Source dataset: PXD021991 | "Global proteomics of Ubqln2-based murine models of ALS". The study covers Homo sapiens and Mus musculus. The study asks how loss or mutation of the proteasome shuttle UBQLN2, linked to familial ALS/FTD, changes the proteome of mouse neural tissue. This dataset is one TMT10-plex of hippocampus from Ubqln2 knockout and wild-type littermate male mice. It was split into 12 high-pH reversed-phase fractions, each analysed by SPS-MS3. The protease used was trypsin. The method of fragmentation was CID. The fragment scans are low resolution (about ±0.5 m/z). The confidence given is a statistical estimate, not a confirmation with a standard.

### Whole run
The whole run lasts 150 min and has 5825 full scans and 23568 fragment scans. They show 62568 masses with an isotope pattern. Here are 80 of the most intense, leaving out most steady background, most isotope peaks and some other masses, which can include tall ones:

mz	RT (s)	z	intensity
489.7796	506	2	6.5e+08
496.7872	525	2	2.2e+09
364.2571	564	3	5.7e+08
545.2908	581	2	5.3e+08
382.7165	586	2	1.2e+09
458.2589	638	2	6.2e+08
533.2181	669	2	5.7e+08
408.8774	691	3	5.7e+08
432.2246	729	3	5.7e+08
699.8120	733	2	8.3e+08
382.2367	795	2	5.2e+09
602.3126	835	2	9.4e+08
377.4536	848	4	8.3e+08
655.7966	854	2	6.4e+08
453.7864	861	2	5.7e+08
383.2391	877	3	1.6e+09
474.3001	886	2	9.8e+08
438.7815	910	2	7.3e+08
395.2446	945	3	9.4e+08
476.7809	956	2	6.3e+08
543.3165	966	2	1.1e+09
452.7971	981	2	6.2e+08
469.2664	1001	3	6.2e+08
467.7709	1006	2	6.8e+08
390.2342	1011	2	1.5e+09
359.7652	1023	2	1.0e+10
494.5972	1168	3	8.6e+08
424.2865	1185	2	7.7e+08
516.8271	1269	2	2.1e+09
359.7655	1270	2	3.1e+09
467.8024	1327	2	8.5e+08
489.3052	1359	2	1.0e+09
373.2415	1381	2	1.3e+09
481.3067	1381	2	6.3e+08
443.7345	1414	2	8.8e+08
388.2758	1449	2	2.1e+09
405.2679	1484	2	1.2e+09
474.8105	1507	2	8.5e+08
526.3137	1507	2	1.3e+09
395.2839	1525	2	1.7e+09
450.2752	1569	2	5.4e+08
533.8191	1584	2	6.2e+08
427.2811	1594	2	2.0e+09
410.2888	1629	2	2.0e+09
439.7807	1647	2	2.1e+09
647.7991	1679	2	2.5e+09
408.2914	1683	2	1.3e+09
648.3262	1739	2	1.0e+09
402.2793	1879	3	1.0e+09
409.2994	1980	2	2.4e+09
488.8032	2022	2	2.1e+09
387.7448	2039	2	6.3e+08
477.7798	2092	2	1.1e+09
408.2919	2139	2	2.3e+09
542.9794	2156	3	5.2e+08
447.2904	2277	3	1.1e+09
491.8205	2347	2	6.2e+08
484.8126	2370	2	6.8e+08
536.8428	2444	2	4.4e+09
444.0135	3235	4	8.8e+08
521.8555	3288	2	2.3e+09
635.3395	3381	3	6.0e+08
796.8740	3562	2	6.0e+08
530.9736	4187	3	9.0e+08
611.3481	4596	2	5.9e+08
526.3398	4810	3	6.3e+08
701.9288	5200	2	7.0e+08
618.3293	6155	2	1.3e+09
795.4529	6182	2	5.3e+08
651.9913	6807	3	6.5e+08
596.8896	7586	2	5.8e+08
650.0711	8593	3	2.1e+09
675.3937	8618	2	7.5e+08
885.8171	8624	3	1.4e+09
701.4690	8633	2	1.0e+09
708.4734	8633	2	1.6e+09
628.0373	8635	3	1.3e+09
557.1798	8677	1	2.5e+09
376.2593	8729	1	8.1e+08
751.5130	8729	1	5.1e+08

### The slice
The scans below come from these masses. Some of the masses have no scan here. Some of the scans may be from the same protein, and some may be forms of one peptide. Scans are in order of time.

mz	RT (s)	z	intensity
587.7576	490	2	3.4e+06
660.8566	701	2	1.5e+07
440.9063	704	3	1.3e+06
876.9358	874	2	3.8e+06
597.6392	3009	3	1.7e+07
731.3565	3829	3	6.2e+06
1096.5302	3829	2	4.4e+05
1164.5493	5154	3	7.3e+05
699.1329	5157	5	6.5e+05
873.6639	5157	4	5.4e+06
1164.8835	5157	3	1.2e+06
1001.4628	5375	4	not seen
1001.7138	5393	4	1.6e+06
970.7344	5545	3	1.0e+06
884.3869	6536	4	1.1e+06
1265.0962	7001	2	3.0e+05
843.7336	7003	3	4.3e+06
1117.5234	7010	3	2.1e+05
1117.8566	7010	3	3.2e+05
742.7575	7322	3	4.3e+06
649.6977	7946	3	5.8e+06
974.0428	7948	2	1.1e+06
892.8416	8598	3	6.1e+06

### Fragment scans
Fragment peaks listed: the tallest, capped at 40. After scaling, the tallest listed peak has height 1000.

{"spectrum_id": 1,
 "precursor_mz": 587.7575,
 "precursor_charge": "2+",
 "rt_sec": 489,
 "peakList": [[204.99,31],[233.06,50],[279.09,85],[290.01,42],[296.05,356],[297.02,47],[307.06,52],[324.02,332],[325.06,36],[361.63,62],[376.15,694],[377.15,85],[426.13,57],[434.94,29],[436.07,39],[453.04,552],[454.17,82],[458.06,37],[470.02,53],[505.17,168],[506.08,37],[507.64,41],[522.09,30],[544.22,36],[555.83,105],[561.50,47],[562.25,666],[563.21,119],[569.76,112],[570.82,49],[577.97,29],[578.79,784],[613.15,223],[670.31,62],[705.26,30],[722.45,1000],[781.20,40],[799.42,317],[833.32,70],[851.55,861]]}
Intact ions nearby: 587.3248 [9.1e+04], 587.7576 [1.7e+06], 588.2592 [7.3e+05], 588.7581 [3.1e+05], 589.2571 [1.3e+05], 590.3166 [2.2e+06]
Plausible peptides: {"C(cam)YEC(cam)GEK(tmt)": "99%"}
Protein: Serine/arginine-rich splicing factor 7 (Srsf7, Q8BL97)
Explained peaks:
722.45,y4
851.55,y5
578.79,p-H2O^2+
376.15,y1
562.25,y3
453.04,b3
296.05,a2
324.02,b2
799.42,b6
613.15,b4
505.17,y2
563.21,y3 isotope
377.15,y1 isotope
454.17,b3 isotope
833.32,y5-H2O
670.31,b5
361.63,y4^2+
426.13,y5^2+
781.20,b6-H2O
506.08,y2 isotope
544.22,y3-H2O
705.26,y4-NH3

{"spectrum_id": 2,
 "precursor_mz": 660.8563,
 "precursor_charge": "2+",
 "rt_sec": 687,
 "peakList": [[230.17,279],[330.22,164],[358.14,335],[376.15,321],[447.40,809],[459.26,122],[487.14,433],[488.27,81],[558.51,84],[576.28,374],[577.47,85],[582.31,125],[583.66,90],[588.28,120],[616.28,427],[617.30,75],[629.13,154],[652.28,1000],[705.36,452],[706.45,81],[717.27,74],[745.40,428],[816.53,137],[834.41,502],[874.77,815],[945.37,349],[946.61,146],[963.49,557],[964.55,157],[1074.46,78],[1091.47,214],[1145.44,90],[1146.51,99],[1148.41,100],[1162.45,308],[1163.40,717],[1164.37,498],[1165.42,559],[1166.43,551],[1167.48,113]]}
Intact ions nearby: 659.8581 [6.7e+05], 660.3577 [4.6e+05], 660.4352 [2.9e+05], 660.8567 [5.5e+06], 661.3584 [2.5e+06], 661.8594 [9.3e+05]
Plausible peptides: {"(tmt)-QEEEEAK(tmt)": "98%"}
Protein: E3 ubiquitin-protein ligase HUWE1 (Huwe1, Q7TMY8) (or a close relative)
Explained peaks:
652.28,p-H2O^2+
447.40,y2
963.49,y6
834.41,y5
705.36,y4
487.14,b2
745.40,b4
616.28,b3
576.28,y3
945.37,b6
358.14,b1
376.15,y1
330.22,a1
964.55,y6 isotope
459.26,a2
588.28,a3
577.47,y3 isotope
706.45,y4 isotope
488.27,b2 isotope
617.30,b3 isotope
717.27,a4

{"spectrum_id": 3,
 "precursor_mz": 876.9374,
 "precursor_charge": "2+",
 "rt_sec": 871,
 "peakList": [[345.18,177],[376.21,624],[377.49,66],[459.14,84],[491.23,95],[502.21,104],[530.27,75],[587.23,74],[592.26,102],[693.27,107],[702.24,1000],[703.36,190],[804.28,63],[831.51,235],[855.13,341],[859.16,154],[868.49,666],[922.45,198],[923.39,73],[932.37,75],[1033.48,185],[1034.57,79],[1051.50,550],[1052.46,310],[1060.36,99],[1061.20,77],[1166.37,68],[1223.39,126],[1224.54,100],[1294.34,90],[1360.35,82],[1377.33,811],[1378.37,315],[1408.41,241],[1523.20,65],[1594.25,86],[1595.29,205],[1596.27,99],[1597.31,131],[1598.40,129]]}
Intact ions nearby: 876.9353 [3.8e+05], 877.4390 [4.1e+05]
Plausible peptides: {"(tmt)-DNAGDETQTTDK(tmt)": "99%"}
Protein: Podoplanin (Pdpn, Q62011)
Explained peaks:
702.24,b5
1377.33,b11
376.21,y1
1051.50,y7
1378.37,b11 isotope
1052.46,y7 isotope
1408.41,y11
922.45,y6
703.36,b5 isotope
1033.48,y7-H2O
345.18,b1
1223.39,y9
693.27,y4
502.21,a3
592.26,y3
1224.54,y9 isotope
1060.36,b8
491.23,y2
459.14,b2
1034.57,y7-H2O isotope
1061.20,b8 isotope
530.27,b3
932.37,b7
587.23,b4
923.39,y6 isotope
1166.37,y8
804.28,y5-NH3

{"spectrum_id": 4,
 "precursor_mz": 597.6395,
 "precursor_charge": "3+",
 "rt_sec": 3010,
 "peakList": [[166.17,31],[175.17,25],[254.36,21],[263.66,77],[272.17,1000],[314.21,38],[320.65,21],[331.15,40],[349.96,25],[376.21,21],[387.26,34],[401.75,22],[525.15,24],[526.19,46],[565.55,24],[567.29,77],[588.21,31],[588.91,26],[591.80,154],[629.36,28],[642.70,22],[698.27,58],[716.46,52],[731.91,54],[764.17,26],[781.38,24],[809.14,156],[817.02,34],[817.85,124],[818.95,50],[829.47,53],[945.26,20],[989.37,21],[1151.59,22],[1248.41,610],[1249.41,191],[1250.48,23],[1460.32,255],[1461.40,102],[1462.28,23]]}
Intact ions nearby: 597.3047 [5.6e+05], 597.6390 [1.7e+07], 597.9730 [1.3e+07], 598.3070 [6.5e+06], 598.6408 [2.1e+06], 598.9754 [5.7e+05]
Plausible peptides: {"(tmt)-VSVNSLC(cam)SGDPDRR": "99%"}
Protein: Copine-4 (Cpne4, Q8BLR2)
Explained peaks:
272.17,y4^2+
1248.41,b10
1460.32,b12
1249.41,b10 isotope
809.14,b13^2+
591.80,p-H2O^3+
1461.40,b12 isotope
567.29,b9^2+
731.91,y13^2+
829.47,b6
716.46,b5
526.19,y4-NH3
331.15,y2
314.21,y2-NH3
166.17,y2^2+
629.36,b4
175.17,y1
525.15,y4-H2O
401.75,y7^2+
989.37,b7
945.26,y8-NH3

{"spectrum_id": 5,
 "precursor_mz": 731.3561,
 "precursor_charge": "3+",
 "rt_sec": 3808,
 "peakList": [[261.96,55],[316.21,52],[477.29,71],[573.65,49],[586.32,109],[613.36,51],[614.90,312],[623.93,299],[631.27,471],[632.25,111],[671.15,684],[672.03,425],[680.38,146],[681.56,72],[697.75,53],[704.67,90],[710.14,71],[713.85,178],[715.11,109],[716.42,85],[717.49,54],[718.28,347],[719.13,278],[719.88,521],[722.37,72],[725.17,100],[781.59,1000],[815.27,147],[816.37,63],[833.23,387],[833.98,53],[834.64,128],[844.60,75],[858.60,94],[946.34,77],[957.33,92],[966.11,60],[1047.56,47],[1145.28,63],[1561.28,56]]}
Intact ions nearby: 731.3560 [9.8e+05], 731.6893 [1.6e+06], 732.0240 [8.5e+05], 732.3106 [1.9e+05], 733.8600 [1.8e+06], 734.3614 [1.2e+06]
Plausible peptides: {"(tmt)-VASVEEGDETLDSPGSQSR": "99%"}
Protein: Isoform 2 of 1-phosphatidylinositol 4,5-bisphosphate phosphodiesterase eta-2 (Plch2, A2AP18-2) (or a close relative)
Explained peaks:
781.59,b13^2+
671.15,b11-H2O^2+
631.27,y6
833.23,y8
718.28,y7
614.90,b10-H2O^2+
623.93,b10^2+
815.27,y8-H2O
680.38,b11^2+
632.25,y6 isotope
586.32,b4
715.11,b5
858.60,b15^2+
957.33,b17-H2O^2+ or b17-NH3^2+
946.34,y9
477.29,y4
816.37,y8-H2O isotope
1145.28,b9
966.11,b17^2+
261.96,y2
316.21,y6^2+
613.36,y6-H2O
573.65,b9^2+
1047.56,y10

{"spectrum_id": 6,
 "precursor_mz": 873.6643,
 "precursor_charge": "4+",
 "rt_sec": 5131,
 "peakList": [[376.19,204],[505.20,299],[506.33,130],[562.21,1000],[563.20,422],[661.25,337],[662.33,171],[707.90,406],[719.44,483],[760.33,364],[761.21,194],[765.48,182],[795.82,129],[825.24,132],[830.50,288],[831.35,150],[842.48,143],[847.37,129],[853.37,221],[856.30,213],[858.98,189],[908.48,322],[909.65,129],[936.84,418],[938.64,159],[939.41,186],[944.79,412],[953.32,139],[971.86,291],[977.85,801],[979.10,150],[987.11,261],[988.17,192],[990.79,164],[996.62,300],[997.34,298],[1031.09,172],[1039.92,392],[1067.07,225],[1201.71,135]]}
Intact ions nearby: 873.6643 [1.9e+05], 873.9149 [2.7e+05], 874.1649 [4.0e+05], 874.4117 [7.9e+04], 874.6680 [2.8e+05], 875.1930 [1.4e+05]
Plausible peptides: {"(tmt)-SC(cam)ELPAEQSQC(cam)TGPESSPQVNDAEVGEK(tmt)": "90%"}
Protein: Rab proteins geranylgeranyltransferase component A (Chm, A2AD03)
Explained peaks:
562.21,y3
563.20,y3 isotope
936.84,y16^2+
707.90,y11^2+
1039.92,b17^2+
760.33,b11^2+
661.25,y4
505.20,y2
987.11,y17^2+ or b16-H2O^2+
1067.07,y18^2+
376.19,y1
662.33,y4 isotope
1201.71,b20^2+
506.33,y2 isotope

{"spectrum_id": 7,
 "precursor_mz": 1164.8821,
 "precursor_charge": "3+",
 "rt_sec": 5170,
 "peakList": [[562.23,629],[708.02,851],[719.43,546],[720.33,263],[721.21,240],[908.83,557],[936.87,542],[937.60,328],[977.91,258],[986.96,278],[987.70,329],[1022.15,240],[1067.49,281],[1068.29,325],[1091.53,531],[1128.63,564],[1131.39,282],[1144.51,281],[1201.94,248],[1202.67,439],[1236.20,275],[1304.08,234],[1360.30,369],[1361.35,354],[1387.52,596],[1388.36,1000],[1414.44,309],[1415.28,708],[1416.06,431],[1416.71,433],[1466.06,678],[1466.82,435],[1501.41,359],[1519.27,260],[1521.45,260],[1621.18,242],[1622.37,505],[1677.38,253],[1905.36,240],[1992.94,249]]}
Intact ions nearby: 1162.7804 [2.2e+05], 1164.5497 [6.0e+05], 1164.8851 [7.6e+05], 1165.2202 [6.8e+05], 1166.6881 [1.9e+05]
Against scan 6, the neutral mass is about 1.00 Da heavier. The peaks in common include that scan's b20^2+, y3, y16^2+ and y18^2+.
Plausible peptides: {"(tmt)-SC(cam)ELPAEQSQC(cam)TGPESSPQVN(deam)DAEVGEK(tmt)": "85%"}
Protein: Rab proteins geranylgeranyltransferase component A (Chm, A2AD03)
Explained peaks:
1466.06,b25^2+
562.23,y3
1387.52,y24^2+
908.83,y15^2+
719.43,b4
936.87,y16^2+
1091.53,y8
1416.71,b24^2+
987.70,y17^2+
1131.39,y19^2+
1067.49,y18^2+
1144.51,b8
986.96,b16-H2O^2+
720.33,b4 isotope
1201.94,b20^2+
1304.08,y22^2+

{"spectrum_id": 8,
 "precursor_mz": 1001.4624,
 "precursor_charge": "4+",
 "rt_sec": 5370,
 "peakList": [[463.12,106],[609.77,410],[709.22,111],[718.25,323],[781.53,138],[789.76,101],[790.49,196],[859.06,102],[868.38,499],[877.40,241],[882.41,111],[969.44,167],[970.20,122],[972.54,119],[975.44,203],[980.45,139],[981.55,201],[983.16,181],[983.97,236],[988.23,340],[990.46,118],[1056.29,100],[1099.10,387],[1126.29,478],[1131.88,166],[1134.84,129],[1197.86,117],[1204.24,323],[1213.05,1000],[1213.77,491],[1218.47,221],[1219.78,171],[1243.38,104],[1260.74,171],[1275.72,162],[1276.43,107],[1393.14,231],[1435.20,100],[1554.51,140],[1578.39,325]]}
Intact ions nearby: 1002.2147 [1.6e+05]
Plausible peptides: {"(tmt)-TNDSTEQNVSDGTPMPDSYPTTPSSTDAPTSESK(tmt)": "60%"}
Protein: E3 ubiquitin-protein ligase HUWE1 (Huwe1, Q7TMY8), if the peptide is right
Explained peaks:
1213.05,y21^2+
868.38,y15^2+
1126.29,b19-H2O^2+
609.77,b9^2+
1099.10,y19^2+
1578.39,b13
718.25,y12^2+
877.40,y6 or b6
983.97,y17-H2O^2+
1393.14,y25^2+
1218.47,b9
1275.72,b22-H2O^2+
1554.51,b28-H2O^2+ or y28-H2O^2+
1134.84,b19^2+
463.12,y2

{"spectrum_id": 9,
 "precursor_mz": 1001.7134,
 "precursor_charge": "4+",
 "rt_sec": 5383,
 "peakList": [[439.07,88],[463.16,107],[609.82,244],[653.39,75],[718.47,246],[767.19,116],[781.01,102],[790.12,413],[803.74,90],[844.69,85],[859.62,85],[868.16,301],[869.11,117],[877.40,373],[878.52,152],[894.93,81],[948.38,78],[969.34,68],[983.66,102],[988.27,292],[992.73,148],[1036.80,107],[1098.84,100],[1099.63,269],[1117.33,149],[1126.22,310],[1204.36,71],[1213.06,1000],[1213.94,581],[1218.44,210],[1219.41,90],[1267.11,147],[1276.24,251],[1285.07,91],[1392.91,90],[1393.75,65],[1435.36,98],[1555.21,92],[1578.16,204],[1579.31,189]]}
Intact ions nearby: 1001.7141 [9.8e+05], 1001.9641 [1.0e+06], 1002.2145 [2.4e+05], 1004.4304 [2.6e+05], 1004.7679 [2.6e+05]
Plausible peptides: {"(tmt)-TNDSTEQNVSDGTPMPDSYPTTPSSTDAPTSESK(tmt) selected as M+1": "80%", "(tmt)-TN(deam)DSTEQNVSDGTPMPDSYPTTPSSTDAPTSESK(tmt)": "5%"}
A deamidated peptide is hard to tell from a heavier isotope of the unmodified one.
Protein: E3 ubiquitin-protein ligase HUWE1 (Huwe1, Q7TMY8)
Explained peaks (first sequence):
1213.06,y21^2+
790.12,b13^2+
877.40,y6
1126.22,b19-H2O^2+
868.16,y15^2+
988.27,b7-NH3
718.47,y12^2+
609.82,b9^2+
1218.44,b9
878.52,y6 isotope
992.73,y17^2+
463.16,y2
1098.84,y19^2+
1219.41,b9 isotope
1392.91,y25^2+
439.07,y6^2+ or b6^2+
948.38,y7
653.39,b10^2+

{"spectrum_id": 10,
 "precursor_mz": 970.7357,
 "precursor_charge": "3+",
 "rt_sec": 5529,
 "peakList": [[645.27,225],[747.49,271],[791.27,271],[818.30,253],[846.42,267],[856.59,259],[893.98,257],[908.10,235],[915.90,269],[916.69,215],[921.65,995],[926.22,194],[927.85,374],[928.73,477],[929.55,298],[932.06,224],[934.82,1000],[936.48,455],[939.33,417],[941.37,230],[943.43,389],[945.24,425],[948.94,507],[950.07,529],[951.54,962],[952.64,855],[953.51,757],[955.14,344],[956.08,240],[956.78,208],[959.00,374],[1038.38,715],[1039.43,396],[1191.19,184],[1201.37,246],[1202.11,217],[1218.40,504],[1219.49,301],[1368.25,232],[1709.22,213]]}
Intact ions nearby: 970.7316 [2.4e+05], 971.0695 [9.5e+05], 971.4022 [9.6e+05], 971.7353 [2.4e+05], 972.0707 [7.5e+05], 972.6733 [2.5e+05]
Plausible peptides: {"(tmt)-GVC(cam)VDGQC(cam)IC(cam)DSEYSGDDC(cam)SELR": "90%"}
Protein: Tenascin-R (Tnr, Q8BYI9)
Explained peaks:
951.54,y8
1038.38,y9
1218.40,b9
945.24,b7
1039.43,y9 isotope
927.85,b14-H2O^2+
1219.49,b9 isotope
747.49,b11^2+
791.27,b12^2+
846.42,b13-H2O^2+ or y14^2+
1201.37,y10
1368.25,b22^2+
645.27,b4

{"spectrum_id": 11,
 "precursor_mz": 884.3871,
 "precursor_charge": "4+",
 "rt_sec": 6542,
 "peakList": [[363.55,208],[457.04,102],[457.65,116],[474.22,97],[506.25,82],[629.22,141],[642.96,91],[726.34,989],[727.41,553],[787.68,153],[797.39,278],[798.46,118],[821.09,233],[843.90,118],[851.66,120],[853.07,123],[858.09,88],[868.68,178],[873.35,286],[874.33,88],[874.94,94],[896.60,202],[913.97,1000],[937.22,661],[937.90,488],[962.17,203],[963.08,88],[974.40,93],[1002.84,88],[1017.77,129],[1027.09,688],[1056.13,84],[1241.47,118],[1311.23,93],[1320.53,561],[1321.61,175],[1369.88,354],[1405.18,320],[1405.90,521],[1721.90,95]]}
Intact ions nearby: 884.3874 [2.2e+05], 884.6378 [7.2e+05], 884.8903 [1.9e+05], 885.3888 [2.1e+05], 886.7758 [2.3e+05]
Plausible peptides: {"(tmt)-GHC(cam)QEGLC(cam)IC(cam)EEGYQ(deam)GPDC(cam)SAVAPPEDLR": "60%", "(tmt)-GHC(cam)Q(deam)EGLC(cam)IC(cam)EEGYQGPDC(cam)SAVAPPEDLR": "15%"}
Same sequence; the site is what is uncertain.
Protein: Tenascin-R (Tnr, Q8BYI9), if the peptide is right
Explained peaks (first sequence):
726.34,y6
727.41,y6 isotope
1369.88,b22^2+
1405.18,b23^2+
797.39,y7
363.55,y6^2+
962.17,b14^2+
896.60,y8
787.68,b11^2+
629.22,y5
1017.77,b15-H2O^2+ or b15-NH3^2+
851.66,b12^2+
1241.47,b19^2+
798.46,y7 isotope
1311.23,b21-H2O^2+
642.96,b9^2+
506.25,b7^2+

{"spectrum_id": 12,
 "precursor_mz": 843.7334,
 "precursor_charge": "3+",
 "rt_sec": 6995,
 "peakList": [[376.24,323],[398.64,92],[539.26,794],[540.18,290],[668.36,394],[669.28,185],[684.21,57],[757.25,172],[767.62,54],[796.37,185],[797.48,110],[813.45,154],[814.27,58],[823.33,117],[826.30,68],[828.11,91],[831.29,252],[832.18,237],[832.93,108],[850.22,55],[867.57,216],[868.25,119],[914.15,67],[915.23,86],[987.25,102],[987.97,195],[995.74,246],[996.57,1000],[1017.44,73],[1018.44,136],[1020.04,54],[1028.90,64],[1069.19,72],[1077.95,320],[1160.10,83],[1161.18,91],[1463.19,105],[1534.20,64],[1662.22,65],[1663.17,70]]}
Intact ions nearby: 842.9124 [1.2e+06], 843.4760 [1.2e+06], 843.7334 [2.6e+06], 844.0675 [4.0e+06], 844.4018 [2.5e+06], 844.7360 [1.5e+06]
Plausible peptides: {"TATSLDLEWDNSEAEAQEYK(tmt)": "99%"}
Protein: Tenascin-R (Tnr, Q8BYI9)
Explained peaks:
996.57,y6
539.26,y2
668.36,y3
376.24,y1
1077.95,b19^2+
540.18,y2 isotope
831.29,b8
995.74,b18^2+
867.57,b16^2+ or y5
796.37,y4
669.28,y3 isotope
757.25,y11^2+
813.45,b8-H2O
823.33,b15-H2O^2+ or b15-NH3^2+
797.48,y4 isotope
398.64,y4^2+
1017.44,b9
1028.90,y15^2+
814.27,b8-H2O isotope
684.21,b7-H2O
850.22,y12^2+
767.62,b14^2+

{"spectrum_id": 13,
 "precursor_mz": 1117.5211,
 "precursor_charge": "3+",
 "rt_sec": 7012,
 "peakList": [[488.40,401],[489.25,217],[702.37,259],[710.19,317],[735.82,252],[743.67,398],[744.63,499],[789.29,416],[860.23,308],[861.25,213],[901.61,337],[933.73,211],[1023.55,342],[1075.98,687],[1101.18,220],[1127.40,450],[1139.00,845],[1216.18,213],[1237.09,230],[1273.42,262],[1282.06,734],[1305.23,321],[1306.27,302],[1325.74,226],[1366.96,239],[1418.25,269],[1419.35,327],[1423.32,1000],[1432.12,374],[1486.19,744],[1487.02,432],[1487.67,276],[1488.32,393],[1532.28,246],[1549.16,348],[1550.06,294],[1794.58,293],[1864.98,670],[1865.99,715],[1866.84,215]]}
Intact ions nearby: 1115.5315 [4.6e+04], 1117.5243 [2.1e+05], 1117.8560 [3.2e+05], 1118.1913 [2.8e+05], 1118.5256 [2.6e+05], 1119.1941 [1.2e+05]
Plausible peptides: {"(tmt)-SGEDESQEDVLMDEAPSNLSQASTLQANR": "90%"}
Protein: E3 ubiquitin-protein ligase HUWE1 (Huwe1, Q7TMY8)
Explained peaks:
1423.32,b25-H2O^2+
1139.00,b19^2+
1282.06,b22^2+
1865.99,b15 isotope
1075.98,y10
1864.98,b15
789.29,y7
488.40,y4
1432.12,b25^2+
1023.55,y19^2+
901.61,y17^2+
710.19,b11^2+
1487.67,b26-H2O^2+
702.37,y6
1366.96,b24-H2O^2+
1237.09,b21-H2O^2+

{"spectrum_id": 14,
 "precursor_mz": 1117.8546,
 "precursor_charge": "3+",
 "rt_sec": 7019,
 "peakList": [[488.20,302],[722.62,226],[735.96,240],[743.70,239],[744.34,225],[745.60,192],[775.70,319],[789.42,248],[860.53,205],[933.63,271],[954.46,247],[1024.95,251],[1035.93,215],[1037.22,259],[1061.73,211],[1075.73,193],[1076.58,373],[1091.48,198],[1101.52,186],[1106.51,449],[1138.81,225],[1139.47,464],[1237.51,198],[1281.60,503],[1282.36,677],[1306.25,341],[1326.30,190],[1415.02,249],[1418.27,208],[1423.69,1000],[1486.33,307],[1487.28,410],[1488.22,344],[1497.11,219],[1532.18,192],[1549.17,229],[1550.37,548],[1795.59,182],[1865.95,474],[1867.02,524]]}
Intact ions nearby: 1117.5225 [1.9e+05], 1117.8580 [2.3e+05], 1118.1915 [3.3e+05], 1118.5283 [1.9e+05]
Plausible peptides: {"(tmt)-SGEDESQEDVLMDEAPSNLSQASTLQANR selected as M+1": "50%", "(tmt)-SGEDESQEDVLMDEAPSN(deam)LSQASTLQANR": "15%", "(tmt)-SGEDESQEDVLMDEAPSNLSQ(deam)ASTLQANR": "10%"}
Protein: E3 ubiquitin-protein ligase HUWE1 (Huwe1, Q7TMY8), if the peptide is right
Explained peaks (first sequence):
1281.60,b22^2+
1487.28,b26-H2O^2+
488.20,y4
1024.95,b17^2+
789.42,y7
743.70,y14^2+
1138.81,b19^2+
860.53,y8
1091.48,b8
1237.51,b21-H2O^2+ or b21-NH3^2+
1075.73,y10
1532.18,b27^2+

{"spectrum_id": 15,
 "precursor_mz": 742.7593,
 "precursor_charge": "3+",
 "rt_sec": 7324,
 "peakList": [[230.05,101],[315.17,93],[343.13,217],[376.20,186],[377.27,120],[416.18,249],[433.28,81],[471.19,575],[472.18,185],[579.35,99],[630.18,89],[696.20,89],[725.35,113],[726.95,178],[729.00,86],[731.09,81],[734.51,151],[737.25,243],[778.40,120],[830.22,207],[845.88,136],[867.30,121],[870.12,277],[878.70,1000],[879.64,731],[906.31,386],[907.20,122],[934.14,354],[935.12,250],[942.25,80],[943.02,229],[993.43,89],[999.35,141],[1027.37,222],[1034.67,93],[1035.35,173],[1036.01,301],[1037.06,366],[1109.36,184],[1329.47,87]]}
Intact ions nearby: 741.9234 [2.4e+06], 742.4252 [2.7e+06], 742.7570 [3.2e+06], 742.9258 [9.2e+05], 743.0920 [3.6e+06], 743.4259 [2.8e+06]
Plausible peptides: {"(tmt)-LQPPLSQYSVQALRPGSR": "90%"}
Protein: Tenascin-R (Tnr, Q8BYI9)
Explained peaks:
878.70,y16^2+
471.19,b2
906.31,b14^2+
416.18,y4
343.13,b1
830.22,y15^2+
472.18,b2 isotope
726.95,b11-H2O^2+
867.30,y8-NH3
778.40,b5
725.35,y13^2+
315.17,a1
993.43,b7
433.28,b6^2+
942.25,y17^2+

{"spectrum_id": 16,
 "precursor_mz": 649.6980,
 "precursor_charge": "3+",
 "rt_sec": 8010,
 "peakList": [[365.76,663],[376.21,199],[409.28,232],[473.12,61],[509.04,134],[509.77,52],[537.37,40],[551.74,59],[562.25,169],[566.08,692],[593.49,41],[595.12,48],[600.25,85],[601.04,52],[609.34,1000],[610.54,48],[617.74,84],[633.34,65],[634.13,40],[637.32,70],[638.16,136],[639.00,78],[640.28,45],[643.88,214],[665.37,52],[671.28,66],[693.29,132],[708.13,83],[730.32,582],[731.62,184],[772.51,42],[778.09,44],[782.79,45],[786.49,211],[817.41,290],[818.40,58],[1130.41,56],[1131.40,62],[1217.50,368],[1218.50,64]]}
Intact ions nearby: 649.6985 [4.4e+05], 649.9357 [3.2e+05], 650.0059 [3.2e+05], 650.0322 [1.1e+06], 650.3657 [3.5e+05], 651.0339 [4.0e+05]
Plausible peptides: {"(tmt)-TEVVMNNLSPAWK(tmt)": "90%"}
Protein: Copine-4 (Cpne4, Q8BLR2)
Explained peaks:
609.34,b9^2+
566.08,b8^2+
365.76,y4^2+
730.32,y4
1217.50,b9
817.41,y5
409.28,y5^2+
643.88,p-H2O^3+
786.49,b12^2+
376.21,y1
562.25,y2
509.04,b7^2+
693.29,b11^2+
600.25,b9-H2O^2+
633.34,y3
1218.50,b9 isotope
818.40,y5 isotope
1130.41,b8
640.28,b4-H2O

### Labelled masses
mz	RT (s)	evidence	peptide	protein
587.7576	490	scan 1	C(cam)YEC(cam)GEK(tmt)	Srsf7
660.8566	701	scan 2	(tmt)-QEEEEAK(tmt)	Huwe1 (or a close relative)
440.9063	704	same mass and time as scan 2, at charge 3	(tmt)-QEEEEAK(tmt)	Huwe1 (or a close relative)
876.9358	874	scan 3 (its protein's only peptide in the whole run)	(tmt)-DNAGDETQTTDK(tmt)	Pdpn (rests on one peptide)
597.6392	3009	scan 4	(tmt)-VSVNSLC(cam)SGDPDRR	Cpne4
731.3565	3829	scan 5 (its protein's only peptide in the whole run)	(tmt)-VASVEEGDETLDSPGSQSR	Plch2 (or a close relative) (rests on one peptide)
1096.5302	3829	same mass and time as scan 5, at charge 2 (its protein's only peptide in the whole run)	(tmt)-VASVEEGDETLDSPGSQSR	Plch2 (or a close relative) (rests on one peptide)
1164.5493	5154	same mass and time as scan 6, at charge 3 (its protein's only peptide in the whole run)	(tmt)-SC(cam)ELPAEQSQC(cam)TGPESSPQVNDAEVGEK(tmt)	Chm (rests on one peptide)
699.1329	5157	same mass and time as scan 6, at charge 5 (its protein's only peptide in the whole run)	(tmt)-SC(cam)ELPAEQSQC(cam)TGPESSPQVNDAEVGEK(tmt)	Chm (rests on one peptide)
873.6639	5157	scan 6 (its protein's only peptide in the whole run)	(tmt)-SC(cam)ELPAEQSQC(cam)TGPESSPQVNDAEVGEK(tmt)	Chm (rests on one peptide)
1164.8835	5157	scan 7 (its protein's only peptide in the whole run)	(tmt)-SC(cam)ELPAEQSQC(cam)TGPESSPQVN(deam)DAEVGEK(tmt)	Chm (rests on one peptide)
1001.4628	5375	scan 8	(tmt)-TNDSTEQNVSDGTPMPDSYPTTPSSTDAPTSESK(tmt) (uncertain)	Huwe1, if the peptide is right
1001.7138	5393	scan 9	(tmt)-TNDSTEQNVSDGTPMPDSYPTTPSSTDAPTSESK(tmt) selected as M+1 (uncertain)	Huwe1
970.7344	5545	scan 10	(tmt)-GVC(cam)VDGQC(cam)IC(cam)DSEYSGDDC(cam)SELR	Tnr
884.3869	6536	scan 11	(tmt)-GHC(cam)QEGLC(cam)IC(cam)EEGYQ(deam)GPDC(cam)SAVAPPEDLR (uncertain)	Tnr, if the peptide is right
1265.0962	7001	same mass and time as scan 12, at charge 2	TATSLDLEWDNSEAEAQEYK(tmt)	Tnr
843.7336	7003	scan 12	TATSLDLEWDNSEAEAQEYK(tmt)	Tnr
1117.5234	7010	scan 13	(tmt)-SGEDESQEDVLMDEAPSNLSQASTLQANR	Huwe1
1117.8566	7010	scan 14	(tmt)-SGEDESQEDVLMDEAPSNLSQASTLQANR selected as M+1 (uncertain)	Huwe1, if the peptide is right
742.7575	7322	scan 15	(tmt)-LQPPLSQYSVQALRPGSR	Tnr
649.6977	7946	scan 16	(tmt)-TEVVMNNLSPAWK(tmt)	Cpne4
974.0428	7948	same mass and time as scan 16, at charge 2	(tmt)-TEVVMNNLSPAWK(tmt)	Cpne4
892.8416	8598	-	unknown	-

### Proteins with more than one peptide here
- Scans 2, 9 and 13: 3 peptides of E3 ubiquitin-protein ligase HUWE1 (Huwe1, Q7TMY8). These scans cover residues 1414-1420, 2372-2400 and 2726-2759 of its 4377 residues. 1 of the peptides could also come from a close relative. Scans 8 and 14 may belong here too.
- Scans 4 and 16: 2 peptides of Copine-4 (Cpne4, Q8BLR2). These scans cover residues 196-208 and 212-225 of its 557 residues.
- Scans 10, 12 and 15: 3 peptides of Tenascin-R (Tnr, Q8BYI9). These scans cover residues 212-234, 552-569 and 606-625 of its 1358 residues. Scan 11 may belong here too.